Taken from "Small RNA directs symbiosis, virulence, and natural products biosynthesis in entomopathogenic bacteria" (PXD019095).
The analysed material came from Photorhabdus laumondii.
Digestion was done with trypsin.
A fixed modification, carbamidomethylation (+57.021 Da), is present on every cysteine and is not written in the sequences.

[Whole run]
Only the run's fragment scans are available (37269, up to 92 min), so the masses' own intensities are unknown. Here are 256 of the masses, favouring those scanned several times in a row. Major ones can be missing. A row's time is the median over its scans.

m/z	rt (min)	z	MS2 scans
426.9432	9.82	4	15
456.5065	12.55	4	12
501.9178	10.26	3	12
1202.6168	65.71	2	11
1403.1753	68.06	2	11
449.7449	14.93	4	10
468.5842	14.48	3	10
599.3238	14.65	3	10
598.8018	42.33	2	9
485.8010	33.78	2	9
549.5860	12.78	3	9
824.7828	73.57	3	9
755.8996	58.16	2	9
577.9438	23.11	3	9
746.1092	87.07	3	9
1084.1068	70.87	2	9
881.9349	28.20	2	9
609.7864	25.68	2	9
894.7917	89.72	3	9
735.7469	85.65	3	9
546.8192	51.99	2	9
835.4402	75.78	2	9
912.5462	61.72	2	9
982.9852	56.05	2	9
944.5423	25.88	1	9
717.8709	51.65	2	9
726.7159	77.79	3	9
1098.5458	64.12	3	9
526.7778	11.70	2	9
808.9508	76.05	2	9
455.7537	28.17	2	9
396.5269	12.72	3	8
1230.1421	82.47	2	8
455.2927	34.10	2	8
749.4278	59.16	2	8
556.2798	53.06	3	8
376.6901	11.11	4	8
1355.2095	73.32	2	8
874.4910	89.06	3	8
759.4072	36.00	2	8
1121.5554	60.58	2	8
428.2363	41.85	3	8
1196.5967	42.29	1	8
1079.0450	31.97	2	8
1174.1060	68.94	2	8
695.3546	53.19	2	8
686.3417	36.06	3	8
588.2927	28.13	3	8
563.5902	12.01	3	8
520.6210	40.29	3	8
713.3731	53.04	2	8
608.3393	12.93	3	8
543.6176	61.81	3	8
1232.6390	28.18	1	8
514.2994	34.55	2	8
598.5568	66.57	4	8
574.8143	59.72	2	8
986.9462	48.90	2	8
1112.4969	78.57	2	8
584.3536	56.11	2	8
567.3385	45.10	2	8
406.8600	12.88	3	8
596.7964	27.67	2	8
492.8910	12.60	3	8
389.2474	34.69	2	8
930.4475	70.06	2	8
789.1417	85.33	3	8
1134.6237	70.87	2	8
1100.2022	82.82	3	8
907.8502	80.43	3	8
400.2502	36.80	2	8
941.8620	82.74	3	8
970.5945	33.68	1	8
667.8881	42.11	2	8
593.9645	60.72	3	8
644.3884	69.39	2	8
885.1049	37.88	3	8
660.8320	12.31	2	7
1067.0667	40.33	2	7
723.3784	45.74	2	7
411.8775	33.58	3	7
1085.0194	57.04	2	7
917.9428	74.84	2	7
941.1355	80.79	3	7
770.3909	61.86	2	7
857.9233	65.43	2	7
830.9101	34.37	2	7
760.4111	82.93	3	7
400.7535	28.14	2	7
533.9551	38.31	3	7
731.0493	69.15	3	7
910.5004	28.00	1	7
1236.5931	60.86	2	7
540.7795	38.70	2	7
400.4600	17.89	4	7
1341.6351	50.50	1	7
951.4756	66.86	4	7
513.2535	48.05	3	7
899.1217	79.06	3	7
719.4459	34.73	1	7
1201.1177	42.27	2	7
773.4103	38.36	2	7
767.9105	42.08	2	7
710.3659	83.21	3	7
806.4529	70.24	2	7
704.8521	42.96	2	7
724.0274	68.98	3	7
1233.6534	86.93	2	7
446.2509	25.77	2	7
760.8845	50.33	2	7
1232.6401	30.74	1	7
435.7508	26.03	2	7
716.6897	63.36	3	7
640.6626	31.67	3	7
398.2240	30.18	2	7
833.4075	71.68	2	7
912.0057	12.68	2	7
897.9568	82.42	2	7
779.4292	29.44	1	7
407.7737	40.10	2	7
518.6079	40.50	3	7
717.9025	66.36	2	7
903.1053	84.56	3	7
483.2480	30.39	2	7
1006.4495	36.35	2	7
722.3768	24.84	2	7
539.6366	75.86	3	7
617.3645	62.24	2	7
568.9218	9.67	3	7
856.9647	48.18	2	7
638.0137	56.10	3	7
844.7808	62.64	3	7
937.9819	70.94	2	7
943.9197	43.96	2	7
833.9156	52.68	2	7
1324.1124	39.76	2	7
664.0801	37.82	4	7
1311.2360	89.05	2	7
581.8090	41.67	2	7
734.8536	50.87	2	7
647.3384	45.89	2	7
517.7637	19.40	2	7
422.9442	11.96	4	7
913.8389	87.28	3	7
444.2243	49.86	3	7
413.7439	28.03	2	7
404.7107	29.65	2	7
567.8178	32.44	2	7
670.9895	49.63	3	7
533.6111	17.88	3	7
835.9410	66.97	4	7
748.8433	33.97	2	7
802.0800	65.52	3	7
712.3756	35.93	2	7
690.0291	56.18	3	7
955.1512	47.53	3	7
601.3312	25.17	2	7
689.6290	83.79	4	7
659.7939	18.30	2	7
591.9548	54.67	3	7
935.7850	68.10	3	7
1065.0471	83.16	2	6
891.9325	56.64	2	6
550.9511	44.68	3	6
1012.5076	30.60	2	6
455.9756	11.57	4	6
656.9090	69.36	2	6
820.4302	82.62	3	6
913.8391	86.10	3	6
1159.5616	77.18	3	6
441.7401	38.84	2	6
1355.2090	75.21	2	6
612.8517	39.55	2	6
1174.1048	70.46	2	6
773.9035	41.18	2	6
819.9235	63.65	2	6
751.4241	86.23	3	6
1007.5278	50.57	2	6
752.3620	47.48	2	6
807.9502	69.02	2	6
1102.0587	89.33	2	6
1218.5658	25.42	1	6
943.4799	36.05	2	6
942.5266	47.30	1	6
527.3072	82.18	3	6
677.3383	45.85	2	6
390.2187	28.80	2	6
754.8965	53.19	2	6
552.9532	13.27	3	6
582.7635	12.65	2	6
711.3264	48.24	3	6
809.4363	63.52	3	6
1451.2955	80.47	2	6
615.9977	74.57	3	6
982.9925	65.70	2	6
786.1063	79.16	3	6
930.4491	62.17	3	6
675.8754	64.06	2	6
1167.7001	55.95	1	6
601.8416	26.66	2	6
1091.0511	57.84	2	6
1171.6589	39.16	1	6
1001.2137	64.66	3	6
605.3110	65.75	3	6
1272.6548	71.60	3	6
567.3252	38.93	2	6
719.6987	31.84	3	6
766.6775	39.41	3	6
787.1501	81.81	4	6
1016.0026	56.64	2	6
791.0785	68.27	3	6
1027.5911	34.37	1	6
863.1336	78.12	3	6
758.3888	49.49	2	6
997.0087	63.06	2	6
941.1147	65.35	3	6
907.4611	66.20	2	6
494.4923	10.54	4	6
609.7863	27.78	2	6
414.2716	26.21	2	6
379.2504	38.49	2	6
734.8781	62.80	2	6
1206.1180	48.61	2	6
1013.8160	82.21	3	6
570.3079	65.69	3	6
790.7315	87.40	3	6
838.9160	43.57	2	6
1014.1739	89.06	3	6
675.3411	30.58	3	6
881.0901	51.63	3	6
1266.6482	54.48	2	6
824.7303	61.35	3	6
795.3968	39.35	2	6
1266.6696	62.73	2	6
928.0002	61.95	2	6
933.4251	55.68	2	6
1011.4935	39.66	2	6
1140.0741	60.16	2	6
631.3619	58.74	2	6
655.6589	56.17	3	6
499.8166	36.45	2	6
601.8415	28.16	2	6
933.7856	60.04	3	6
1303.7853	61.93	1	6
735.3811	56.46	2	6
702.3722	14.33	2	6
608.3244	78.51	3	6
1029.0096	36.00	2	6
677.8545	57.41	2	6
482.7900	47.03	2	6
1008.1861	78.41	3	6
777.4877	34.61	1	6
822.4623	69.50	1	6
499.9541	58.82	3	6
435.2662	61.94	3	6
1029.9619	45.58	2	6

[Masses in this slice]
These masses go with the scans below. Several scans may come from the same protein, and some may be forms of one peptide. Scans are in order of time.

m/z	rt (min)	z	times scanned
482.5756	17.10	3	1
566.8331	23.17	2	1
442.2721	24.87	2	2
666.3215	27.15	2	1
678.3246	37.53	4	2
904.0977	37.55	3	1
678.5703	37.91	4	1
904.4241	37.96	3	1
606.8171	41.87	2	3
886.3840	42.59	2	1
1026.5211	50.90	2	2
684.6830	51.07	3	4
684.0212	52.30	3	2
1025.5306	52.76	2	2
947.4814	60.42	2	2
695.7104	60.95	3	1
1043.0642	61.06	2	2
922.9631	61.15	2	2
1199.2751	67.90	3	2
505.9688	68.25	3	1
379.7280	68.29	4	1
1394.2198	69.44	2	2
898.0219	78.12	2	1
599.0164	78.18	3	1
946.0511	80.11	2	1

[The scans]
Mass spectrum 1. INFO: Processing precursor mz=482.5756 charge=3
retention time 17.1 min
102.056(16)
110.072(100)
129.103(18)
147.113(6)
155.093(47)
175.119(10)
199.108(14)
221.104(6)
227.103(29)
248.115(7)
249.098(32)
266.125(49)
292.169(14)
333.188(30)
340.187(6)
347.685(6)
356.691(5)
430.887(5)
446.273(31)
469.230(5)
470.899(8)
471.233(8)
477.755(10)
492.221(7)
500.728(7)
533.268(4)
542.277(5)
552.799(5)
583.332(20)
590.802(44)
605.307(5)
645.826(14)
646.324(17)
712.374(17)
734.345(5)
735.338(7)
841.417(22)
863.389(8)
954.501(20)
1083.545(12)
Proposed peptide: HQPEIEEHLGTR (confidence 99%)
From: N-acetyl-gamma-glutamyl-phosphate reductase (argC, Q7MYD6)
Ions assigned: 110.072 is H immonium; 266.125 is b2; 590.802 is y10(2+); 249.098 is b2-NH3; 446.273 is y4; 333.188 is y3; 227.103 is internal PE; 841.417 is y7; 954.501 is y8; 583.332 is y5; 712.374 is y6; 646.324 is y11-NH3(2+); 102.056 is E immonium; 645.826 is y11-H2O(2+); 292.169 is y5(2+); 199.108 is internal PE-CO; 1083.545 is y9; 175.119 is y1; 477.755 is y8(2+); 863.389 is b7; 492.221 is b4; 248.115 is b2-H2O; 735.338 is internal PEIEEH; 500.728 is b8(2+); 340.187 is internal PEI; 347.685 is y6-H2O(2+); 734.345 is b6; 605.307 is b5; 356.691 is y6(2+); 542.277 is y9(2+); 469.230 is internal PEIE; 533.268 is y9-H2O(2+)

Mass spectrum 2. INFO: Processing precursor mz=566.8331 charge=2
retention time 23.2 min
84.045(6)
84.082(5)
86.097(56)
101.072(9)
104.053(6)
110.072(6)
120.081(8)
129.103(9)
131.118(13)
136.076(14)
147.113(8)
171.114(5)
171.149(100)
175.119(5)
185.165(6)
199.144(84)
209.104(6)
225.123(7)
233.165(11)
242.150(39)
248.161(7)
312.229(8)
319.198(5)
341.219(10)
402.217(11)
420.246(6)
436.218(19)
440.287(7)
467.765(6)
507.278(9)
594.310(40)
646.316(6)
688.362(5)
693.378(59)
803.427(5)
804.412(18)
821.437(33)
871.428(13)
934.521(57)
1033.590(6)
Proposed peptide: VVLQVSSTATK (confidence 99%)
From: SMEK domain-containing protein (GPY51_04850, A0A6L9JKB8)
Ions assigned: 171.149 is a2; 199.144 is b2; 693.378 is y7; 934.521 is y9; 86.097 is L/I immonium; 594.310 is y6; 242.150 is internal LQ; 821.437 is y8; 804.412 is y8-NH3; 402.217 is y8-H2O(2+); 341.219 is internal VLQ; 129.103 is y1-H2O; 507.278 is y5; 101.072 is Q immonium; 312.229 is b3; 147.113 is y1; 248.161 is y2; 440.287 is b4; 84.045 is Q-NH3 immonium; 467.765 is y9(2+); 1033.590 is y10; 420.246 is y4; 319.198 is y3; 84.082 is K-NH3 immonium; 803.427 is y8-H2O

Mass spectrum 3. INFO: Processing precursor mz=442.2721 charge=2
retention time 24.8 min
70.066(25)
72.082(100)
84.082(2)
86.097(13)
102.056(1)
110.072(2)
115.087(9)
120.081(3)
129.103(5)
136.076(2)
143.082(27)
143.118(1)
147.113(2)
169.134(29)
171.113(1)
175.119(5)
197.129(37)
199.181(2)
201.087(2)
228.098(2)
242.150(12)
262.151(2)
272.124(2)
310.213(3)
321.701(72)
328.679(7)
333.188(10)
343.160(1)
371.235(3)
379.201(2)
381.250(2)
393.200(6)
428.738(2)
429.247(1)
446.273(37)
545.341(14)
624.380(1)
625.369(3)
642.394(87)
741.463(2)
Proposed peptide: AAVPVIASR (confidence 99%)
From: Acetyltransferase component of pyruvate dehydrogenase complex (aceF, A0A6L9JLF1)
Ions assigned: 72.082 is V immonium; 642.394 is y6; 321.701 is y6(2+); 197.129 is internal VP; 446.273 is y4; 169.134 is internal VP-CO; 143.082 is b2; 70.066 is P immonium; 545.341 is y5; 86.097 is L/I immonium; 242.150 is b3; 333.188 is y3; 115.087 is a2; 175.119 is y1; 371.235 is y7(2+); 625.369 is y6-NH3; 310.213 is internal PVI; 741.463 is y7; 381.250 is internal PVIA; 262.151 is y2; 143.118 is internal AV-CO; 171.113 is internal AV; 624.380 is y6-H2O; 429.247 is y4-NH3

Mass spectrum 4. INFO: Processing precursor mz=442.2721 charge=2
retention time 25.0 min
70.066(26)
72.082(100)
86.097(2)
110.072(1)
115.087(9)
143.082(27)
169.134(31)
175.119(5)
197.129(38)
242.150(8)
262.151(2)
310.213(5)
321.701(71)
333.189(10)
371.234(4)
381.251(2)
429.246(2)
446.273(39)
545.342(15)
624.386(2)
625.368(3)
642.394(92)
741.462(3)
Same precursor as scan 3 and at about the same time. The peaks in common include scan 3's y2, y3, y4, y5, y6, y6(2+), y7 and y7(2+).
Proposed peptide: AAVPVIASR (confidence 99%)
From: Acetyltransferase component of pyruvate dehydrogenase complex (aceF, A0A6L9JLF1)
Ions assigned: 72.082 is V immonium; 642.394 is y6; 321.701 is y6(2+); 446.273 is y4; 197.129 is internal VP; 169.134 is internal VP-CO; 143.082 is b2; 70.066 is P immonium; 545.342 is y5; 333.189 is y3; 115.087 is a2; 242.150 is b3; 310.213 is internal PVI; 175.119 is y1; 371.234 is y7(2+); 625.368 is y6-NH3; 741.462 is y7; 381.251 is internal PVIA; 86.097 is L/I immonium; 262.151 is y2; 624.386 is y6-H2O; 429.246 is y4-NH3

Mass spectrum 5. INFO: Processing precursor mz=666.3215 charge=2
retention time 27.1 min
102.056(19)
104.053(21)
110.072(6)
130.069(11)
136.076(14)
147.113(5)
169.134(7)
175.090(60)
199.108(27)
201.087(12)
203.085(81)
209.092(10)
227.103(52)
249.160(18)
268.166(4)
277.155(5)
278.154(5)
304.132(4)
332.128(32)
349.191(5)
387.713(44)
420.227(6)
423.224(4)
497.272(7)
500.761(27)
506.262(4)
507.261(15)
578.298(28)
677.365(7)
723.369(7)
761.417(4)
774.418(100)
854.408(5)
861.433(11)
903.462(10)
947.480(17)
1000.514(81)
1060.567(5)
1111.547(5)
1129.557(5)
Proposed peptide: MAEPEPVASAAMK (confidence 99%)
From: Acetyltransferase component of pyruvate dehydrogenase complex (aceF, A0A6L9JLF1)
Ions assigned: 774.418 is y8; 203.085 is b2; 1000.514 is y10; 175.090 is a2; 227.103 is internal EP; 387.713 is y8(2+); 332.128 is b3; 578.298 is y6; 199.108 is internal EP-CO; 500.761 is y10(2+); 104.053 is M immonium; 102.056 is E immonium; 507.261 is y5; 201.087 is internal AE; 903.462 is y9; 209.092 is internal EP-H2O; 497.272 is internal PVASAA; 677.365 is y7; 420.227 is y4; 1129.557 is y11; 1111.547 is y11-H2O; 147.113 is y1; 349.191 is y3; 278.154 is y2; 268.166 is internal PVA; 304.132 is a3; 423.224 is internal PEPV

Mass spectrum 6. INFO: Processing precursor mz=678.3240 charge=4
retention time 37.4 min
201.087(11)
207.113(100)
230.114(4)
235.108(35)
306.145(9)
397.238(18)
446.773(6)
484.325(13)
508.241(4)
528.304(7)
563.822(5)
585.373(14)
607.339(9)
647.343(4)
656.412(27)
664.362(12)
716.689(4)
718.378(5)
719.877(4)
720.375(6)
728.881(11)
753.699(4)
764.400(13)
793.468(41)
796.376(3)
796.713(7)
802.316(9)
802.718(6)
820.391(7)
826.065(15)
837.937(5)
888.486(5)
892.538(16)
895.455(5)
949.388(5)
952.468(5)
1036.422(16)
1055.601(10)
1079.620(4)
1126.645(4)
Proposed peptide: SFAEEDKNDFAENSAYVHATPVIR (confidence 99%)
From: Acetyltransferase component of pyruvate dehydrogenase complex (aceF, A0A6L9JLF1)
Ions assigned: 207.113 is a2; 793.468 is y7; 235.108 is b2; 656.412 is y6; 397.238 is y7(2+); 892.538 is y8; 1036.422 is b9; 826.065 is y22(3+); 585.373 is y5; 764.400 is y14(2+); 484.325 is y4; 664.362 is y12(2+); 201.087 is internal AE; 728.881 is y13(2+); 1055.601 is y9; 306.145 is b3; 607.339 is y11(2+); 528.304 is y9(2+); 720.375 is y13-NH3(2+); 446.773 is y8(2+); 563.822 is y10(2+); 895.455 is y16(2+); 837.937 is y15(2+); 952.468 is y17(2+); 719.877 is y13-H2O(2+); 1126.645 is y10

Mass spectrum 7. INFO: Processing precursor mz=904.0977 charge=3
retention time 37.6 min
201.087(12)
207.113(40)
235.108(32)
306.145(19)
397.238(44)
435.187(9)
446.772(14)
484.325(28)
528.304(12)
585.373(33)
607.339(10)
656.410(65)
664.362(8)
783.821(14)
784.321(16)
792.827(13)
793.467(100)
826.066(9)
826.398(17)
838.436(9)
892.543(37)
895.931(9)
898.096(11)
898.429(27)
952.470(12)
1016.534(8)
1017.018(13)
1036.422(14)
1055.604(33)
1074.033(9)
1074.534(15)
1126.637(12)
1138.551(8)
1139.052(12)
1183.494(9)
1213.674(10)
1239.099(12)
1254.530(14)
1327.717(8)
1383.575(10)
The same neutral mass as scan 6, at another charge and at about the same time. Recurring here: scan 6's y8(2+), y9, y9(2+), y10, y11(2+), y12(2+), y17(2+) and y22(3+).
Proposed peptide: SFAEEDKNDFAENSAYVHATPVIR (confidence 99%)
From: Acetyltransferase component of pyruvate dehydrogenase complex (aceF, A0A6L9JLF1)
Ions assigned: 793.467 is y7; 656.410 is y6; 397.238 is y7(2+); 207.113 is a2; 892.543 is y8; 1055.604 is y9; 585.373 is y5; 235.108 is b2; 484.325 is y4; 898.429 is p-NH3(3+); 306.145 is b3; 826.398 is y22(3+) M+1; 784.321 is b14-NH3(2+); 1074.534 is y19(2+) M+1; 1036.422 is b9; 1254.530 is b11; 783.821 is b14-H2O(2+); 446.772 is y8(2+); 792.827 is b14(2+); 1139.052 is y20(2+) M+1; 1126.637 is y10; 201.087 is internal AE; 528.304 is y9(2+); 952.470 is y17(2+); 898.096 is p-H2O(3+); 1213.674 is y11; 1383.575 is b12; 607.339 is y11(2+); 1074.033 is y19(2+); 826.066 is y22(3+); 435.187 is b4; 1183.494 is b10; 664.362 is y12(2+); 1327.717 is y12; 1138.551 is y20(2+)

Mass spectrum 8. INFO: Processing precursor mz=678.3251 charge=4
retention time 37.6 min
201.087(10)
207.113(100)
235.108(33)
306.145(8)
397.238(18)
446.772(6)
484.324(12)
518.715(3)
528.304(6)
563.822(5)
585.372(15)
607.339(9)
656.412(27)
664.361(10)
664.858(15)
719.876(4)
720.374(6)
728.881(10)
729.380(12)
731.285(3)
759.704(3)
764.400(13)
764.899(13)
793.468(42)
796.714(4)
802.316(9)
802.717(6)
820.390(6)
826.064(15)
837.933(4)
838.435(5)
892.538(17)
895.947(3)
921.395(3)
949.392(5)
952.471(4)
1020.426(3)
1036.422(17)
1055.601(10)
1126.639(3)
The same neutral mass as scan 7, in a different charge state and at about the same time. Shared peaks include that scan's y8(2+), y9, y9(2+), y10, y11(2+), y12(2+), y17(2+) and y22(3+).
Proposed peptide: SFAEEDKNDFAENSAYVHATPVIR (confidence 99%)
From: Acetyltransferase component of pyruvate dehydrogenase complex (aceF, A0A6L9JLF1)
Ions assigned: 207.113 is a2; 793.468 is y7; 235.108 is b2; 656.412 is y6; 397.238 is y7(2+); 1036.422 is b9; 892.538 is y8; 826.064 is y22(3+); 585.372 is y5; 664.858 is y12(2+) M+1; 764.899 is y14(2+) M+1; 764.400 is y14(2+); 484.324 is y4; 729.380 is y13(2+) M+1; 664.361 is y12(2+); 1055.601 is y9; 201.087 is internal AE; 728.881 is y13(2+); 607.339 is y11(2+); 306.145 is b3; 446.772 is y8(2+); 528.304 is y9(2+); 720.374 is y13-NH3(2+); 838.435 is y15(2+) M+1; 563.822 is y10(2+); 952.471 is y17(2+); 719.876 is y13-H2O(2+); 837.933 is y15(2+); 518.715 is b9(2+); 1126.639 is y10; 921.395 is b8

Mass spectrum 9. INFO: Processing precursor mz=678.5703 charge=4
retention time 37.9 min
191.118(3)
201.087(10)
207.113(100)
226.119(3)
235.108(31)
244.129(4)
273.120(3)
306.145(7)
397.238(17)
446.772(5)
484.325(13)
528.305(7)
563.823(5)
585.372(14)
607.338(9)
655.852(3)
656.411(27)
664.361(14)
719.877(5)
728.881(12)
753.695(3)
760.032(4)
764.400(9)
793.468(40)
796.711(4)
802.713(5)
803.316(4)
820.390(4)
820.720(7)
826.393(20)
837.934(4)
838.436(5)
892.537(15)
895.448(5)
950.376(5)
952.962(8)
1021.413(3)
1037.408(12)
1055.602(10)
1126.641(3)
Compared with scan 8, this peptide measures about 0.98 Da heavier. The peaks in common include scan 8's y9(2+), y10, y10(2+), y11(2+), y12(2+), y13(2+), y14(2+) and y15(2+). Shifted by that mass, divided by the ion's charge: that scan's b9 to 1037.408, y17(2+) to 952.962, y22(3+) to 826.393.
Proposed peptide: SFAEEDKN(+0.98)DFAENSAYVHATPVIR (confidence 95%)
From: Acetyltransferase component of pyruvate dehydrogenase complex (aceF, A0A6L9JLF1)
Ions assigned: 207.113 is a2; 793.468 is y7; 235.108 is b2; 656.411 is y6; 826.393 is y22(3+); 397.238 is y7(2+); 892.537 is y8; 664.361 is y12(2+); 585.372 is y5; 484.325 is y4; 1037.408 is b9; 728.881 is y13(2+); 1055.602 is y9; 201.087 is internal AE; 764.400 is y14(2+); 607.338 is y11(2+); 952.962 is y17(2+); 306.145 is b3; 528.305 is y9(2+); 563.823 is y10(2+); 446.772 is y8(2+); 719.877 is y13-H2O(2+); 802.713 is y21(3+); 895.448 is y16(2+); 838.436 is y15(2+) M+1; 837.934 is y15(2+); 244.129 is internal DK; 1126.641 is y10; 273.120 is internal NSA; 655.852 is y12-NH3(2+)

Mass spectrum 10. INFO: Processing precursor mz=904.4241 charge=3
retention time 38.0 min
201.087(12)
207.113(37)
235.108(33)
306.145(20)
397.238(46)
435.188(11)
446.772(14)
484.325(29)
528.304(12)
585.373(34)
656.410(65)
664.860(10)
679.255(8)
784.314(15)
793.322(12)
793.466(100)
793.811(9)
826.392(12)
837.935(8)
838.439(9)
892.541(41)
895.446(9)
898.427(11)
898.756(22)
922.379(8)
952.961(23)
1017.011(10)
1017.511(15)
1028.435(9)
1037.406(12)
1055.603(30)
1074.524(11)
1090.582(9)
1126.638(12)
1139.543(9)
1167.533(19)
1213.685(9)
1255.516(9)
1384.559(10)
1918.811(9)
The same neutral mass as scan 9, at another charge and at about the same time. Shared peaks include scan 9's y8(2+), y9, y9(2+), y10, y15(2+), y16(2+), y17(2+) and y22(3+).
Proposed peptide: SFAEEDKN(+0.98)DFAENSAYVHATPVIR (confidence 99%)
From: Acetyltransferase component of pyruvate dehydrogenase complex (aceF, A0A6L9JLF1)
Ions assigned: 793.466 is y7; 656.410 is y6; 397.238 is y7(2+); 892.541 is y8; 207.113 is a2; 585.373 is y5; 235.108 is b2; 1055.603 is y9; 484.325 is y4; 952.961 is y17(2+); 898.756 is p-NH3(3+); 306.145 is b3; 1017.511 is y18(2+) M+1; 784.314 is b14-H2O(2+); 446.772 is y8(2+); 1126.638 is y10; 793.322 is b14(2+); 201.087 is internal AE; 1037.406 is b9; 826.392 is y22(3+); 528.304 is y9(2+); 898.427 is p-H2O(3+); 435.188 is b4; 1074.524 is y19(2+); 1017.011 is y18(2+); 1384.559 is b12; 838.439 is y15(2+) M+1; 1028.435 is b18(2+); 895.446 is y16(2+); 793.811 is b14(2+) M+1; 1255.516 is b11; 1918.811 is b17; 922.379 is b8; 837.935 is y15(2+); 679.255 is b6

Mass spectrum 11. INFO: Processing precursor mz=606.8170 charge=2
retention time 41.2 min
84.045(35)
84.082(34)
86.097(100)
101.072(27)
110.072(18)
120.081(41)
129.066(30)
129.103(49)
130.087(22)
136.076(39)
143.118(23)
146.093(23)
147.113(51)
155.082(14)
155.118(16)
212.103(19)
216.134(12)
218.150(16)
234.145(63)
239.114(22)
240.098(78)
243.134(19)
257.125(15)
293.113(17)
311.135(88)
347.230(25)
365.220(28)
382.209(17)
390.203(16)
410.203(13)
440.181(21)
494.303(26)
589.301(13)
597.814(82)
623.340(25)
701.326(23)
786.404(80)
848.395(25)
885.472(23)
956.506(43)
Proposed peptide: QQAVYEFLSK (confidence 99%)
From: SMEK domain-containing protein (GPY51_04850, A0A6L9JKB8)
Ions assigned: 86.097 is L/I immonium; 311.135 is b3-NH3; 597.814 is p-H2O(2+); 786.404 is y6; 240.098 is b2-NH3; 234.145 is y2; 147.113 is y1; 129.103 is y1-H2O; 956.506 is y8; 120.081 is F immonium; 136.076 is Y immonium; 84.045 is E-H2O immonium; 84.082 is K-NH3 immonium; 101.072 is a1; 848.395 is b7-H2O; 623.340 is y5; 347.230 is y3; 885.472 is y7; 701.326 is b6-H2O; 239.114 is b2-H2O; 130.087 is y1-NH3; 440.181 is internal YEF; 293.113 is internal YE; 390.203 is internal EFL; 257.125 is b2; 410.203 is b4-NH3; 216.134 is y2-H2O

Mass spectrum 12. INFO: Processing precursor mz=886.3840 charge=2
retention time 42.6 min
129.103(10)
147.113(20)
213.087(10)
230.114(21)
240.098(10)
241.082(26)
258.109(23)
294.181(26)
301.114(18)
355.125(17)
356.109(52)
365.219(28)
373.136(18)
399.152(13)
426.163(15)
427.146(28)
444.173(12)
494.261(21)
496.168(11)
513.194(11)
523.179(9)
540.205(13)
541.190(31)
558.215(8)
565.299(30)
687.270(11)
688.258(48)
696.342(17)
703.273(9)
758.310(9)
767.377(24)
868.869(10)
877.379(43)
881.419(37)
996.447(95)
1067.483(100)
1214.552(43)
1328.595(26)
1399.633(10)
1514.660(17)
Proposed peptide: no reliable match

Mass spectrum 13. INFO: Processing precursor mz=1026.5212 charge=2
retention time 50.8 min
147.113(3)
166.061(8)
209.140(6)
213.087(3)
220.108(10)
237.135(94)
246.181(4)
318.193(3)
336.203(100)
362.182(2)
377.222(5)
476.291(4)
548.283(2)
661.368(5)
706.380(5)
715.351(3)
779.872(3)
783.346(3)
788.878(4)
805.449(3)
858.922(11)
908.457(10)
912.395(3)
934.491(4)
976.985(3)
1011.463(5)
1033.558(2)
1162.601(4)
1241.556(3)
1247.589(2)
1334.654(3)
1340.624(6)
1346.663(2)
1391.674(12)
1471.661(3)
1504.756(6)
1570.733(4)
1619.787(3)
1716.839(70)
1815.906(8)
Proposed peptide: VHVPDIGGDEVEVTEVMVK (confidence 99%)
From: Acetyltransferase component of pyruvate dehydrogenase complex (aceF, A0A6L9JLF1)
Ions assigned: 336.203 is b3; 237.135 is b2; 1716.839 is y16; 1391.674 is y13; 858.922 is y16(2+); 908.457 is y17(2+); 1815.906 is y17; 209.140 is a2; 1504.756 is y14; 377.222 is y3; 661.368 is b6; 706.380 is y6; 1162.601 is y10; 246.181 is y2; 934.491 is y8; 788.878 is b15(2+); 476.291 is y4; 147.113 is y1; 779.872 is b15-H2O(2+); 805.449 is y7; 1334.654 is y12; 318.193 is b3-H2O; 976.985 is y18(2+); 1619.787 is y15; 213.087 is internal PD; 715.351 is b14-H2O(2+); 1247.589 is b12; 1346.663 is b13; 1033.558 is y9; 548.283 is b5

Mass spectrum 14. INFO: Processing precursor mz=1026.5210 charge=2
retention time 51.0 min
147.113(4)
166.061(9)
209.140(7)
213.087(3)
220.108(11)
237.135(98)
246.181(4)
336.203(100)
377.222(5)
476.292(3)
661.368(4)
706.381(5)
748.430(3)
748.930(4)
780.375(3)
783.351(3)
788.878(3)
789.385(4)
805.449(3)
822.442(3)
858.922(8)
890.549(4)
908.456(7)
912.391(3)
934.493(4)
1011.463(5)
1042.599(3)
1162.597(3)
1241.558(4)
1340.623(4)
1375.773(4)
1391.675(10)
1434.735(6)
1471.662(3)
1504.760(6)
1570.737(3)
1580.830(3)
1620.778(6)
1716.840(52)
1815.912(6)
Same precursor as scan 13 and at about the same time. The peaks in common include that scan's y8, y10, y13, y14, y16, y16(2+), y17 and y17(2+).
Proposed peptide: VHVPDIGGDEVEVTEVMVK (confidence 99%)
From: Acetyltransferase component of pyruvate dehydrogenase complex (aceF, A0A6L9JLF1)
Ions assigned: 336.203 is b3; 237.135 is b2; 1716.840 is y16; 1391.675 is y13; 858.922 is y16(2+); 908.456 is y17(2+); 209.140 is a2; 1504.760 is y14; 1815.912 is y17; 706.381 is y6; 377.222 is y3; 661.368 is b6; 147.113 is y1; 934.493 is y8; 789.385 is b15(2+) M+1; 246.181 is y2; 805.449 is y7; 213.087 is internal PD; 476.292 is y4; 788.878 is b15(2+); 1162.597 is y10

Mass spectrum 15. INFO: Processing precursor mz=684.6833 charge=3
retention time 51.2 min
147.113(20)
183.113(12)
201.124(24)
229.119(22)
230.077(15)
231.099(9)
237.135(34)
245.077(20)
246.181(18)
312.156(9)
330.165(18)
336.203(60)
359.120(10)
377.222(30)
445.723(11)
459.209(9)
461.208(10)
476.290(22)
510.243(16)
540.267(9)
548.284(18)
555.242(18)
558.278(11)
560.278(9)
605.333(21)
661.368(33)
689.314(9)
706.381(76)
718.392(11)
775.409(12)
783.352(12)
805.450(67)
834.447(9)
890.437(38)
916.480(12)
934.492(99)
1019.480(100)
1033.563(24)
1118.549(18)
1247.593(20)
Same neutral mass as scan 13, in a different charge state and at about the same time. The peaks in common include that scan's y1, y2, y3, y4, y6, y7, y8 and y9.
Proposed peptide: VHVPDIGGDEVEVTEVMVK (confidence 99%)
From: Acetyltransferase component of pyruvate dehydrogenase complex (aceF, A0A6L9JLF1)
Ions assigned: 1019.480 is b10; 934.492 is y8; 706.381 is y6; 805.450 is y7; 336.203 is b3; 890.437 is b9; 237.135 is b2; 661.368 is b6; 377.222 is y3; 201.124 is internal VT; 1033.563 is y9; 476.290 is y4; 229.119 is internal DI; 605.333 is y5; 1247.593 is b12; 147.113 is y1; 245.077 is internal DE; 548.284 is b5; 1118.549 is b11; 555.242 is internal PDIGGD; 330.165 is internal EVT; 246.181 is y2; 510.243 is b10(2+); 230.077 is internal GGD; 775.409 is b8; 916.480 is y8-H2O; 183.113 is internal VT-H2O; 718.392 is b7; 445.723 is b9(2+); 461.208 is internal TEVM; 359.120 is internal GGDE; 312.156 is internal VPD; 231.099 is internal TE; 459.209 is internal EVTE

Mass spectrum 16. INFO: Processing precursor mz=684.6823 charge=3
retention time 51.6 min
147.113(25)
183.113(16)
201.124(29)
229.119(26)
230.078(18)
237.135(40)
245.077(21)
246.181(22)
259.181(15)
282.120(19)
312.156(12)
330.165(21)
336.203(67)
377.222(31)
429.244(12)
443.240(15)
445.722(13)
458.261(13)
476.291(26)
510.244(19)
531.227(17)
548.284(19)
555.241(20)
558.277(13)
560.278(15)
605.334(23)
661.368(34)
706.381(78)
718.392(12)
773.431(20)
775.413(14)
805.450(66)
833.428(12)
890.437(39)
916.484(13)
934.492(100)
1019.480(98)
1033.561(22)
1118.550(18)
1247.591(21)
Same neutral mass as scan 14, in a different charge state. Recurring here: scan 14's b6, y1, y2, y3, y4, y6, y7 and y8.
Proposed peptide: VHVPDIGGDEVEVTEVMVK (confidence 99%)
From: Acetyltransferase component of pyruvate dehydrogenase complex (aceF, A0A6L9JLF1)
Ions assigned: 934.492 is y8; 1019.480 is b10; 706.381 is y6; 336.203 is b3; 805.450 is y7; 237.135 is b2; 890.437 is b9; 661.368 is b6; 377.222 is y3; 201.124 is internal VT; 476.291 is y4; 229.119 is internal DI; 147.113 is y1; 605.334 is y5; 1033.561 is y9; 246.181 is y2; 1247.591 is b12; 330.165 is internal EVT; 245.077 is internal DE; 555.241 is internal PDIGGD; 510.244 is b10(2+); 548.284 is b5; 1118.550 is b11; 230.078 is internal GGD; 183.113 is internal VT-H2O; 775.413 is b8; 916.484 is y8-H2O; 445.722 is b9(2+); 312.156 is internal VPD; 718.392 is b7

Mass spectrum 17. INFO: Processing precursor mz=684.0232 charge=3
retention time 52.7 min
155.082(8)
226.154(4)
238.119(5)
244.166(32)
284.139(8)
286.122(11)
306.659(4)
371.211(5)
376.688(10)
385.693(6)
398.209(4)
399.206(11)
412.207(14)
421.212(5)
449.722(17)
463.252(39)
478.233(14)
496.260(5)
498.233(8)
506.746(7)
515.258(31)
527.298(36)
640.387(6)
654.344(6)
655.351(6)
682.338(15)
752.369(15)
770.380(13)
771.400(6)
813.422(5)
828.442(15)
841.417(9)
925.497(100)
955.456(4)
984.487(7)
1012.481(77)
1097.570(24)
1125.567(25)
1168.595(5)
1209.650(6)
Proposed peptide: RAESAPASAGGGLPGMLPWPK (confidence 99%)
From: Acetyltransferase component of pyruvate dehydrogenase complex (aceF, A0A6L9JLF1)
Ions assigned: 925.497 is y8; 1012.481 is b12; 463.252 is y8(2+); 527.298 is y4; 244.166 is y2; 515.258 is b5; 1125.567 is b13; 1097.570 is a13; 449.722 is b10(2+); 828.442 is y7; 682.338 is internal PGMLPW; 752.369 is b8-H2O; 478.233 is b11(2+); 412.207 is b9-H2O(2+); 770.380 is b8; 286.122 is internal PGM; 399.206 is internal LPGM; 376.688 is b8-H2O(2+); 841.417 is b9; 284.139 is internal PW; 155.082 is internal PG; 498.233 is b5-NH3; 506.746 is b12(2+); 984.487 is a12; 640.387 is y5; 385.693 is b8(2+); 1209.650 is y12; 496.260 is internal PGMLP; 421.212 is b9(2+); 813.422 is a9; 306.659 is b6(2+); 226.154 is y2-H2O; 955.456 is b11

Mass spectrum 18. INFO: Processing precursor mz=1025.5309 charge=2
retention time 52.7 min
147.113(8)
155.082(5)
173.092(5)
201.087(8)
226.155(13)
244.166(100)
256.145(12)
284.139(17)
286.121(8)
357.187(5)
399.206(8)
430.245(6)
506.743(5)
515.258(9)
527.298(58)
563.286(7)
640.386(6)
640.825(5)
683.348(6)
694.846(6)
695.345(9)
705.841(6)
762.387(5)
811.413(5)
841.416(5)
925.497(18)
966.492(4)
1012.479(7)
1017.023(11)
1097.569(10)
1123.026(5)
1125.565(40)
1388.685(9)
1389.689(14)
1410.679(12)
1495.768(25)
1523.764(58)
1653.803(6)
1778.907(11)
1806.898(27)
Same neutral mass as scan 17, in a different charge state and at about the same time. Shared peaks include scan 17's b9, b12, b12(2+), b13, y2, y4, y5 and y8.
Proposed peptide: RAESAPASAGGGLPGMLPWPK (confidence 99%)
From: Acetyltransferase component of pyruvate dehydrogenase complex (aceF, A0A6L9JLF1)
Ions assigned: 244.166 is y2; 1523.764 is b17; 527.298 is y4; 1125.565 is b13; 1806.898 is b19; 1495.768 is a17; 925.497 is y8; 284.139 is internal PW; 226.155 is y2-H2O; 256.145 is internal PW-CO; 1410.679 is b16; 1778.907 is a19; 1017.023 is p-NH3(2+); 1097.569 is a13; 515.258 is b5; 147.113 is y1; 286.121 is internal PGM; 399.206 is internal LPGM; 201.087 is internal AE; 1012.479 is b12; 563.286 is b13(2+); 705.841 is b16(2+); 640.386 is y5; 430.245 is y3; 683.348 is b7; 762.387 is b17(2+); 173.092 is internal AE-CO; 506.743 is b12(2+); 357.187 is b3; 155.082 is internal PG; 811.413 is y7-NH3; 841.416 is b9

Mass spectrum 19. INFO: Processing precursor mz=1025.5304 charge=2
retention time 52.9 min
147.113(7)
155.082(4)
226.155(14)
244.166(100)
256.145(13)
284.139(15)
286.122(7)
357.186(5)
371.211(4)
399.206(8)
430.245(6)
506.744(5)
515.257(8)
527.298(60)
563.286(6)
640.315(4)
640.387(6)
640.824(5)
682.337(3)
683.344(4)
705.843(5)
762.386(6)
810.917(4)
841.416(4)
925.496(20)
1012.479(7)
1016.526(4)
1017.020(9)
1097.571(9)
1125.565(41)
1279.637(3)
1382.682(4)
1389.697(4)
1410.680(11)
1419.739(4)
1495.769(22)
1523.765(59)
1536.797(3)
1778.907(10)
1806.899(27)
The same precursor as scan 18 and at about the same time. Shared peaks include that scan's b17(2+), b19, y1, y2, y3, y4, y5 and y8.
Proposed peptide: RAESAPASAGGGLPGMLPWPK (confidence 99%)
From: Acetyltransferase component of pyruvate dehydrogenase complex (aceF, A0A6L9JLF1)
Ions assigned: 244.166 is y2; 527.298 is y4; 1523.765 is b17; 1125.565 is b13; 1806.899 is b19; 1495.769 is a17; 925.496 is y8; 284.139 is internal PW; 226.155 is y2-H2O; 256.145 is internal PW-CO; 1410.680 is b16; 1778.907 is a19; 1017.020 is p-NH3(2+); 1097.571 is a13; 515.257 is b5; 399.206 is internal LPGM; 147.113 is y1; 286.122 is internal PGM; 1012.479 is b12; 762.386 is b17(2+); 430.245 is y3; 563.286 is b13(2+); 640.387 is y5; 506.744 is b12(2+); 705.843 is b16(2+); 357.186 is b3; 683.344 is b7; 155.082 is internal PG; 841.416 is b9; 1016.526 is p-H2O(2+); 810.917 is b18(2+); 1382.682 is a16; 1279.637 is b15; 682.337 is internal PGMLPW

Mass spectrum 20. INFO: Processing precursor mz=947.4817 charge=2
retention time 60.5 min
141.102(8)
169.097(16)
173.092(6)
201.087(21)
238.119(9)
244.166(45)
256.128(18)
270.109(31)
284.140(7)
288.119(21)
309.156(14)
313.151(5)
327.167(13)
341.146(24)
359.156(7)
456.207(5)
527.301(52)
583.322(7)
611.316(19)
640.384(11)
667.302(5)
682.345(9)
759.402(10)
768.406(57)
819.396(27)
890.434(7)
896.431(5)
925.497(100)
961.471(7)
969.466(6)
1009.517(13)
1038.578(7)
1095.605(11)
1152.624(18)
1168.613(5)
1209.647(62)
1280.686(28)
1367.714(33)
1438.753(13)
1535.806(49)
Relative to scan 19, this peptide measures about 156.10 Da lighter. The peaks in common include scan 19's y2, y4, y5 and y8. Shifted by that mass: that scan's b3 to 201.087 (b2 here), b5 to 359.156 (b4 here), b13 to 969.466 (b12 here).
Proposed peptide: AESAPASAGGGLPGMLPWPK (confidence 99%)
From: Acetyltransferase component of pyruvate dehydrogenase complex (aceF, A0A6L9JLF1)
Ions assigned: 925.497 is y8; 1209.647 is y12; 768.406 is y16(2+); 527.301 is y4; 1535.806 is y16; 244.166 is y2; 270.109 is b3-H2O; 1280.686 is y13; 341.146 is b4-H2O; 201.087 is b2; 288.119 is b3; 1152.624 is y11; 256.128 is internal SAP; 169.097 is internal AP; 1438.753 is y15; 327.167 is internal SAPA; 1095.605 is y10; 640.384 is y5; 759.402 is y16-H2O(2+); 682.345 is internal PGMLPW; 238.119 is internal SAP-H2O; 141.102 is internal AP-CO; 359.156 is b4; 1038.578 is y9; 284.140 is internal PW; 173.092 is a2; 969.466 is b12; 667.302 is b8-H2O; 456.207 is b5

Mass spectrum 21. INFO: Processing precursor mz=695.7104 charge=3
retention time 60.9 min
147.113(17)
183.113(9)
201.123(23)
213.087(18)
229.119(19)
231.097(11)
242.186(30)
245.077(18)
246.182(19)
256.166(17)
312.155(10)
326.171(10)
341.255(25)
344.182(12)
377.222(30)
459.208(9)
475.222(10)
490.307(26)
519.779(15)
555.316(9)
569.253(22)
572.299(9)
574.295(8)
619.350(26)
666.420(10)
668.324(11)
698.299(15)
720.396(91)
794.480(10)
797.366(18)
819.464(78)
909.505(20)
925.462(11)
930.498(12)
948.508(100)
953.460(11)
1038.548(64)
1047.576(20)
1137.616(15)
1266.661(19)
Proposed peptide: IKVPDIGADEVEVTEIMVK (confidence 99%)
From: Acetyltransferase component of pyruvate dehydrogenase complex (aceF, A0A6L9JLF1)
Ions assigned: 948.508 is y8; 720.396 is y6; 819.464 is y7; 1038.548 is b10; 377.222 is y3; 242.186 is b2; 490.307 is y4; 619.350 is y5; 341.255 is b3; 201.123 is internal VT; 569.253 is internal PDIGAD; 1047.576 is y9; 909.505 is b9; 1266.661 is b12; 229.119 is internal DI; 246.182 is y2; 213.087 is internal PD; 245.077 is internal DE; 147.113 is y1; 519.779 is b10(2+); 1137.616 is b11; 930.498 is y8-H2O; 344.182 is internal TEI; 231.097 is internal TE; 326.171 is internal PDI; 666.420 is b6; 475.222 is internal TEIM; 312.155 is internal VPD; 794.480 is b8; 183.113 is internal VT-H2O; 459.208 is internal EVTE

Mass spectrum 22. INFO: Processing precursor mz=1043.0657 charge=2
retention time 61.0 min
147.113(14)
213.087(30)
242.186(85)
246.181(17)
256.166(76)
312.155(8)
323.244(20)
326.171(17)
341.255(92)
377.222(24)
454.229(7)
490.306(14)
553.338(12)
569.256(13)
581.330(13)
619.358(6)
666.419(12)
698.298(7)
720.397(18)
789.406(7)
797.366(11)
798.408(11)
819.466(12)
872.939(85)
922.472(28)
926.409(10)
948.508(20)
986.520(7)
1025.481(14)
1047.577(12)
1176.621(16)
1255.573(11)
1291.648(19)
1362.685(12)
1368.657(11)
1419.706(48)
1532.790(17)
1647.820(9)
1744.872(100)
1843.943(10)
Same neutral mass as scan 21, in a different charge state and at about the same time. Shared peaks include that scan's y1, y2, y3, y4, y6, y7, y8 and y9.
Proposed peptide: IKVPDIGADEVEVTEIMVK (confidence 99%)
From: Acetyltransferase component of pyruvate dehydrogenase complex (aceF, A0A6L9JLF1)
Ions assigned: 1744.872 is y16; 341.255 is b3; 242.186 is b2; 872.939 is y16(2+); 1419.706 is y13; 213.087 is internal PD; 922.472 is y17(2+); 377.222 is y3; 948.508 is y8; 323.244 is b3-H2O; 1291.648 is y11; 720.397 is y6; 326.171 is internal PDI; 246.181 is y2; 1532.790 is y14; 1176.621 is y10; 490.306 is y4; 147.113 is y1; 569.256 is internal PDIGAD; 1047.577 is y9; 666.419 is b6; 553.338 is b5; 1362.685 is y12; 819.466 is y7; 798.408 is b15(2+); 1843.943 is y17; 1647.820 is y15; 312.155 is internal VPD; 454.229 is internal PDIGA; 986.520 is y18(2+); 789.406 is b15-H2O(2+)

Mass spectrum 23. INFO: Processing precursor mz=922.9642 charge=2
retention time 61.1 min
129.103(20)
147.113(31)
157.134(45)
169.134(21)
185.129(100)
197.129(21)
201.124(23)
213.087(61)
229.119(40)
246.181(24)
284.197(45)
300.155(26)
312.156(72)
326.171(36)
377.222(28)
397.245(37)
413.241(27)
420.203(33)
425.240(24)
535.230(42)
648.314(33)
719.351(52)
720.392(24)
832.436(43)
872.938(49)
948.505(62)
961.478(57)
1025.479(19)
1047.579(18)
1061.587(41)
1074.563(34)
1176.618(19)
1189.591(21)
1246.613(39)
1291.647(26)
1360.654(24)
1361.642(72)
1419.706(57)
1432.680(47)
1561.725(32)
Proposed peptide: VPDIGADEVEVTEIMVK with an M+1 precursor (confidence 90%)
From: Acetyltransferase component of pyruvate dehydrogenase complex (aceF, A0A6L9JLF1)
Ions assigned: 312.156 is b3; 948.505 is y8; 1419.706 is y13; 872.938 is y16(2+); 397.245 is a4; 326.171 is internal PDI; 147.113 is y1; 377.222 is y3; 1291.647 is y11; 720.392 is y6; 425.240 is b4; 246.181 is y2; 169.134 is a2; 197.129 is b2; 129.103 is y1-H2O; 1176.618 is y10; 1025.479 is b10; 1047.579 is y9
Probably co-isolated: ALVEANGDIELAIDNMR (2+, m/z 922.46): 185.129 is b2; 284.197 is b3; 413.241 is b4; 420.203 is y3; 535.230 is y4; 648.314 is y5; 719.351 is y6; 832.436 is y7; 961.478 is y8; 1074.563 is y9; 1189.591 is y10; 1246.613 is y11; 1360.654 is y12

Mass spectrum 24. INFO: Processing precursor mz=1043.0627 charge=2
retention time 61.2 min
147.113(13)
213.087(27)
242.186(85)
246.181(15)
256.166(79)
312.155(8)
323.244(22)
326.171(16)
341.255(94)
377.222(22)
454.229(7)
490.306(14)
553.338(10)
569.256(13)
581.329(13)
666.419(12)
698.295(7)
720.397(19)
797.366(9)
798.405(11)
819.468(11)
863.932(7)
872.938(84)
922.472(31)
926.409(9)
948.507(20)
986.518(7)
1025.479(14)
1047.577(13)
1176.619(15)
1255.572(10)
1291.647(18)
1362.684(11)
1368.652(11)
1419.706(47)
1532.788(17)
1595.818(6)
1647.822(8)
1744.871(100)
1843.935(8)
Same neutral mass as scan 21, at another charge and at about the same time. Recurring here: that scan's y1, y2, y3, y4, y6, y7, y8 and y9.
Proposed peptide: IKVPDIGADEVEVTEIMVK (confidence 99%)
From: Acetyltransferase component of pyruvate dehydrogenase complex (aceF, A0A6L9JLF1)
Ions assigned: 1744.871 is y16; 341.255 is b3; 242.186 is b2; 872.938 is y16(2+); 1419.706 is y13; 922.472 is y17(2+); 213.087 is internal PD; 377.222 is y3; 323.244 is b3-H2O; 948.507 is y8; 720.397 is y6; 1291.647 is y11; 1532.788 is y14; 326.171 is internal PDI; 246.181 is y2; 1176.619 is y10; 490.306 is y4; 569.256 is internal PDIGAD; 1047.577 is y9; 147.113 is y1; 666.419 is b6; 819.468 is y7; 1362.684 is y12; 798.405 is b15(2+); 553.338 is b5; 1843.935 is y17; 1647.822 is y15; 312.155 is internal VPD; 454.229 is internal PDIGA; 986.518 is y18(2+); 863.932 is y16-H2O(2+); 1595.818 is b15

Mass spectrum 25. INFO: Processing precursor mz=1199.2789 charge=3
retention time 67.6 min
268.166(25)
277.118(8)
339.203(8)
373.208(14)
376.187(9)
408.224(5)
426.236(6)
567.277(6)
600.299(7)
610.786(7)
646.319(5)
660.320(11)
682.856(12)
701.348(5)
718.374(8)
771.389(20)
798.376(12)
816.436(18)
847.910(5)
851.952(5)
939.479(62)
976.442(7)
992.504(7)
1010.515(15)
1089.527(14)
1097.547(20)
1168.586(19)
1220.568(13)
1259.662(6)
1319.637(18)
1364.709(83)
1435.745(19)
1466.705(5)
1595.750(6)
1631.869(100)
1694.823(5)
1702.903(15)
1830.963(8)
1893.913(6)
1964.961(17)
Proposed peptide: AGDKVETGSMIMVFEVAGAAPVAPVASAPAPTAEPEK (confidence 99%)
From: Acetyltransferase component of pyruvate dehydrogenase complex (aceF, A0A6L9JLF1)
Ions assigned: 1631.869 is y17; 1364.709 is y14; 939.479 is y9; 268.166 is internal APV; 771.389 is y7; 1097.547 is y11; 1435.745 is y15; 1168.586 is y12; 816.436 is y17(2+); 1319.637 is b13; 1964.961 is b20; 1010.515 is y10; 1702.903 is y18; 373.208 is y3; 1089.527 is b11; 1220.568 is b12; 798.376 is b15(2+); 682.856 is y14(2+); 660.320 is b13(2+); 376.187 is internal VFE; 277.118 is internal FE; 718.374 is y15(2+); 339.203 is internal AAPV; 1830.963 is y20; 976.442 is b10; 600.299 is b6; 610.786 is b12(2+); 992.504 is y10-H2O; 1893.913 is b19; 567.277 is internal PAPTAE; 1595.750 is b15; 426.236 is internal PVASA; 1466.705 is b14; 701.348 is b7; 851.952 is y18(2+); 1694.823 is b16; 847.910 is b16(2+)

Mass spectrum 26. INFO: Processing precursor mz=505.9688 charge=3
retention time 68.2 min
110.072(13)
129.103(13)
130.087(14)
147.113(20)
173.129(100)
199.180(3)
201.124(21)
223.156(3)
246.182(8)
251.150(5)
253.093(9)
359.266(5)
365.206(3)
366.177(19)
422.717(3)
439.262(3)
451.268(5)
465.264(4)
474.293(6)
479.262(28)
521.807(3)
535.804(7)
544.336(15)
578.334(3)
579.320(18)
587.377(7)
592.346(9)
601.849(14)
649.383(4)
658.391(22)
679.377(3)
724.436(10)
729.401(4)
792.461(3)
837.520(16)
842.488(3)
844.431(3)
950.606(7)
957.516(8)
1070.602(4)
Proposed peptide: SLLDHILHLDIVK (confidence 99%)
From: SMEK domain-containing protein (GPY51_04850, A0A6L9JKB8)
Ions assigned: 173.129 is a2; 479.262 is internal LLDH; 658.391 is y11(2+); 201.124 is b2; 147.113 is y1; 366.177 is internal LDH; 579.320 is b10(2+); 837.520 is y7; 544.336 is y9(2+); 601.849 is y10(2+); 130.087 is y1-NH3; 129.103 is y1-H2O; 110.072 is H immonium; 724.436 is y6; 253.093 is internal DH; 246.182 is y2; 587.377 is y5; 950.606 is y8; 474.293 is y4; 251.150 is internal HI; 359.266 is y3; 649.383 is y11-H2O(2+); 465.264 is b8(2+); 521.807 is b9(2+); 223.156 is internal HI-CO; 792.461 is b7; 439.262 is y11(3+); 679.377 is b6

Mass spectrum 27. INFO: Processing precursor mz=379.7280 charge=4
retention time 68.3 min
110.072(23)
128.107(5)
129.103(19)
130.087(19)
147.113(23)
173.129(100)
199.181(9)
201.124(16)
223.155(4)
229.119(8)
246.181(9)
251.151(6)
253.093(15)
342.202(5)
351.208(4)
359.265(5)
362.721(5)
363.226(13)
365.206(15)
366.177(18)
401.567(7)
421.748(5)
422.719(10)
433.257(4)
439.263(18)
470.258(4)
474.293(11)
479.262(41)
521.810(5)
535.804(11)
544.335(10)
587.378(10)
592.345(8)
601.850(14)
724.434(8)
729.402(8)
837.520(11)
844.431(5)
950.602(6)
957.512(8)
The same neutral mass as scan 26, at another charge and at about the same time. Shared peaks include scan 26's y4, y5, y6, y7, y8, y9(2+), y10(2+) and y11(3+).
Proposed peptide: SLLDHILHLDIVK (confidence 99%)
From: SMEK domain-containing protein (GPY51_04850, A0A6L9JKB8)
Ions assigned: 173.129 is a2; 479.262 is internal LLDH; 147.113 is y1; 110.072 is H immonium; 129.103 is y1-H2O; 130.087 is y1-NH3; 439.263 is y11(3+); 366.177 is internal LDH; 201.124 is b2; 253.093 is internal DH; 601.850 is y10(2+); 363.226 is y9(3+); 837.520 is y7; 474.293 is y4; 544.335 is y9(2+); 587.378 is y5; 246.181 is y2; 229.119 is internal LD; 724.434 is y6; 401.567 is y10(3+); 251.151 is internal HI; 950.602 is y8; 362.721 is y6(2+); 342.202 is internal LLD; 359.265 is y3; 521.810 is b9(2+); 223.155 is internal HI-CO

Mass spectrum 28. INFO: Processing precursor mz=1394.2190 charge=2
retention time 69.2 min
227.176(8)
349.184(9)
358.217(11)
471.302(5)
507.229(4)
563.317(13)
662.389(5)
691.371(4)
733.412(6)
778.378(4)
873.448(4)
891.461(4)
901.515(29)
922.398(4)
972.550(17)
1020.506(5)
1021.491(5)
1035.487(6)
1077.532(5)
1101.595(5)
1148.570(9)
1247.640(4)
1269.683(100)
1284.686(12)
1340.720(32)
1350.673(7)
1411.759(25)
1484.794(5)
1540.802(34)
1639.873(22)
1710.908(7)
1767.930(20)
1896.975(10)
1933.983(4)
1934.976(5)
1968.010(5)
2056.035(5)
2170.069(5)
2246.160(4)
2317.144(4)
Proposed peptide: LIMIFDSAEGAVEAAPAEAPAAVTLSSR (confidence 99%)
From: Acetyltransferase component of pyruvate dehydrogenase complex (aceF, A0A6L9JLF1)
Ions assigned: 1269.683 is y13; 1540.802 is y16; 1340.720 is y14; 901.515 is y9; 1411.759 is y15; 1639.873 is y17; 1767.930 is y19; 972.550 is y10; 563.317 is y5; 358.217 is b3; 1896.975 is y20; 1148.570 is b11; 349.184 is y3; 227.176 is b2; 1710.908 is y18; 1077.532 is b10; 2170.069 is y23; 471.302 is b4; 1968.010 is y21; 662.389 is y6; 1101.595 is y11; 1020.506 is b9; 891.461 is b8; 1247.640 is b12; 507.229 is internal MIFD; 2317.144 is y24

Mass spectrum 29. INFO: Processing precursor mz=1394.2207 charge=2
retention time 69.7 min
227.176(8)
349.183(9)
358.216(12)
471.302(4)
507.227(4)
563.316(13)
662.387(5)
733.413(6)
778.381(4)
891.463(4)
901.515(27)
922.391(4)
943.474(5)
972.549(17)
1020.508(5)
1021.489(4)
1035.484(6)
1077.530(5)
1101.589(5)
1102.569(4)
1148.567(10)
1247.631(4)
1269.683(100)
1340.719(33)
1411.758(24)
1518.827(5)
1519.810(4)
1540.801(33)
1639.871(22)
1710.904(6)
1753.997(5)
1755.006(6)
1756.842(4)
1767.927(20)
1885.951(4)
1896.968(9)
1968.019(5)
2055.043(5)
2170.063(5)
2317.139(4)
The same precursor as scan 28 and at about the same time. Recurring here: scan 28's y16, y17, y18, y19, y20, y21, y23 and y24.
Proposed peptide: LIMIFDSAEGAVEAAPAEAPAAVTLSSR (confidence 99%)
From: Acetyltransferase component of pyruvate dehydrogenase complex (aceF, A0A6L9JLF1)
Ions assigned: 1269.683 is y13; 1540.801 is y16; 1340.719 is y14; 901.515 is y9; 1411.758 is y15; 1639.871 is y17; 1767.927 is y19; 972.549 is y10; 563.316 is y5; 358.216 is b3; 1148.567 is b11; 349.183 is y3; 1896.968 is y20; 227.176 is b2; 1710.904 is y18; 662.387 is y6; 1101.589 is y11; 2170.063 is y23; 1020.508 is b9; 1077.530 is b10; 1968.019 is y21; 891.463 is b8; 2317.139 is y24; 471.302 is b4; 1247.631 is b12; 507.227 is internal MIFD

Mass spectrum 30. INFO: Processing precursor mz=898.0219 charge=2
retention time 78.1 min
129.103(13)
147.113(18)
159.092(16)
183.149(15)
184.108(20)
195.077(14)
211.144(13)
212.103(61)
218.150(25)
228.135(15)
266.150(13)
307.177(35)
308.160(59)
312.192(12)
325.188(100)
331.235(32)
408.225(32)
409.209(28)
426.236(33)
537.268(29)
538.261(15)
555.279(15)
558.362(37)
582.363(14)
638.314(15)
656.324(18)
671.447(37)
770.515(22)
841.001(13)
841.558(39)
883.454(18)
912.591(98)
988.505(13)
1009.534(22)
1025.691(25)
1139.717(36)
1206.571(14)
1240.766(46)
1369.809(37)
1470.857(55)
Proposed peptide: NPLTETNIAAVINILAK (confidence 99%)
From: SMEK domain-containing protein (GPY51_04850, A0A6L9JKB8)
Ions assigned: 325.188 is b3; 912.591 is y9; 212.103 is b2; 308.160 is b3-NH3; 1470.857 is y14; 1240.766 is y12; 841.558 is y8; 671.447 is y6; 558.362 is y5; 1369.809 is y13; 1139.717 is y11; 307.177 is b3-H2O; 426.236 is b4; 331.235 is y3; 408.225 is b4-H2O; 537.268 is b5-H2O; 409.209 is b4-NH3; 218.150 is y2; 770.515 is y7; 184.108 is a2; 656.324 is b6; 883.454 is b8; 147.113 is y1; 228.135 is internal NI; 638.314 is b6-H2O; 183.149 is internal PL-CO; 555.279 is b5; 538.261 is b5-H2O M+1; 195.077 is b2-NH3; 841.001 is y16(2+); 129.103 is y1-H2O; 211.144 is internal PL; 312.192 is internal PLT

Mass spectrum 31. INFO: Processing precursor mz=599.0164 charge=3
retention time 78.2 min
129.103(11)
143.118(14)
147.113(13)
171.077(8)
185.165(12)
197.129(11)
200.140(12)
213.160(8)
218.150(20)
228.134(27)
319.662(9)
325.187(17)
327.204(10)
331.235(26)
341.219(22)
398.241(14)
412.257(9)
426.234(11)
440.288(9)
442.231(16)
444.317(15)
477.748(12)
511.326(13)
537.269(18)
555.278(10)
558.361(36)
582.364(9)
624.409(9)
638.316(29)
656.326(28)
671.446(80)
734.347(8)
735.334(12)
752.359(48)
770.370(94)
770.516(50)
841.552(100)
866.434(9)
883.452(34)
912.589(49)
The same neutral mass as scan 30, in a different charge state and at about the same time. Recurring here: scan 30's y1, y2, y3, y5, y6, y7, y8 and y9.
Proposed peptide: NPLTETNIAAVINILAK (confidence 90%); or PNLTETNIAAVINILAK (confidence 10%)
These differ by one swap of neighbours.
From: SMEK domain-containing protein (GPY51_04850, A0A6L9JKB8)
Ions assigned (best match): 841.552 is y8; 770.370 is b7; 671.446 is y6; 770.516 is y7; 912.589 is y9; 752.359 is b7-H2O; 558.361 is y5; 883.452 is b8; 638.316 is b6-H2O; 656.326 is b6; 228.134 is internal NI; 331.235 is y3; 341.219 is internal INI; 218.150 is y2; 537.269 is b5-H2O; 325.187 is b3; 444.317 is y4; 398.241 is a4; 147.113 is y1; 185.165 is internal VI-CO; 200.140 is y2-H2O; 129.103 is y1-H2O; 426.234 is b4; 327.204 is internal VIN; 555.278 is b5; 412.257 is internal NILA; 440.288 is internal VINI; 866.434 is b8-NH3; 213.160 is internal VI

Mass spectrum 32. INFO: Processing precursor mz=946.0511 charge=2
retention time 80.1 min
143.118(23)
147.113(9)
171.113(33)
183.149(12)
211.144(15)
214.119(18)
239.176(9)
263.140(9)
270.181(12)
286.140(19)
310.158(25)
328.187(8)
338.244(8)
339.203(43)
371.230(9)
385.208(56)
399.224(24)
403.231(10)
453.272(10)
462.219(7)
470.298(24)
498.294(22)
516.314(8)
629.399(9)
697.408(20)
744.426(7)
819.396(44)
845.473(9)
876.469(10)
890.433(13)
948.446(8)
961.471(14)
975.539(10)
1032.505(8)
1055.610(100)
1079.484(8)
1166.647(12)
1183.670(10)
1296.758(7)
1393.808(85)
Proposed peptide: GIVDLPLQPLTDIINAAK (confidence 99%)
From: N-acetyl-gamma-glutamyl-phosphate reductase (argC, Q7MYD6)
Ions assigned: 1055.610 is y10; 1393.808 is y13; 385.208 is b4; 339.203 is internal PLQ; 171.113 is b2; 470.298 is a5; 143.118 is a2; 498.294 is b5; 697.408 is y13(2+); 211.144 is internal LP; 183.149 is internal LP-CO; 270.181 is b3; 1166.647 is y11-NH3; 1183.670 is y11; 403.231 is y4; 629.399 is y6; 845.473 is y8; 147.113 is y1; 516.314 is y5; 328.187 is internal IVD; 1296.758 is y12; 744.426 is y7

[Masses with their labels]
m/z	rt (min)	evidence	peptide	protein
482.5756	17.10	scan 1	HQPEIEEHLGTR	argC
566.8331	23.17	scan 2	VVLQVSSTATK	SMEK domain-containing protein (A0A6L9JKB8)
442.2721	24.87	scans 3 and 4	AAVPVIASR	aceF
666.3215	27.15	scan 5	MAEPEPVASAAMK	aceF
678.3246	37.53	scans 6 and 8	SFAEEDKNDFAENSAYVHATPVIR	aceF
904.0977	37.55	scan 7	SFAEEDKNDFAENSAYVHATPVIR	aceF
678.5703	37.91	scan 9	SFAEEDKN(+0.98)DFAENSAYVHATPVIR	aceF
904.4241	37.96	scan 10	SFAEEDKN(+0.98)DFAENSAYVHATPVIR	aceF
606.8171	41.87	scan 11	QQAVYEFLSK	SMEK domain-containing protein (A0A6L9JKB8)
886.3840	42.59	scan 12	no label	-
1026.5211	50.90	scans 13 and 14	VHVPDIGGDEVEVTEVMVK	aceF
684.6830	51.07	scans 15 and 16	VHVPDIGGDEVEVTEVMVK	aceF
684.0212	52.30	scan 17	RAESAPASAGGGLPGMLPWPK	aceF
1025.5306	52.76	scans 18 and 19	RAESAPASAGGGLPGMLPWPK	aceF
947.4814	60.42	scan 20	AESAPASAGGGLPGMLPWPK	aceF
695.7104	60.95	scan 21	IKVPDIGADEVEVTEIMVK	aceF
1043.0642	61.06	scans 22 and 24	IKVPDIGADEVEVTEIMVK	aceF
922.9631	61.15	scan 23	VPDIGADEVEVTEIMVK with an M+1 precursor	aceF
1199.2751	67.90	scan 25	AGDKVETGSMIMVFEVAGAAPVAPVASAPAPTAEPEK	aceF
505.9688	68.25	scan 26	SLLDHILHLDIVK	SMEK domain-containing protein (A0A6L9JKB8)
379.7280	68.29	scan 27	SLLDHILHLDIVK	SMEK domain-containing protein (A0A6L9JKB8)
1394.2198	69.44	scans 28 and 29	LIMIFDSAEGAVEAAPAEAPAAVTLSSR	aceF
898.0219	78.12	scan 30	NPLTETNIAAVINILAK	SMEK domain-containing protein (A0A6L9JKB8)
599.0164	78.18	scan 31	NPLTETNIAAVINILAK	SMEK domain-containing protein (A0A6L9JKB8)
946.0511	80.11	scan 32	GIVDLPLQPLTDIINAAK	argC

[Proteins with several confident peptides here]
- Scans 1 and 32: 2 peptides of N-acetyl-gamma-glutamyl-phosphate reductase (argC, Q7MYD6). These scans cover residues 54-71 and 214-225 of its 334 residues.
- Scans 2, 11, 26, 27, 30 and 31: 4 peptides of SMEK domain-containing protein (GPY51_04850, A0A6L9JKB8). These scans cover residues 74-84, 139-161 and 170-186 of its 322 residues.
- Scans 3, 4, 5, 6, 7, 8, 9, 10, 13, 14, 15, 16, 17, 18, 19, 20, 21, 22, 23, 24, 25, 28 and 29: 10 peptides of Acetyltransferase component of pyruvate dehydrogenase complex (aceF, A0A6L9JLF1). These scans cover residues 5-23, 70-129, 167-236 and 273-293 of its 532 residues.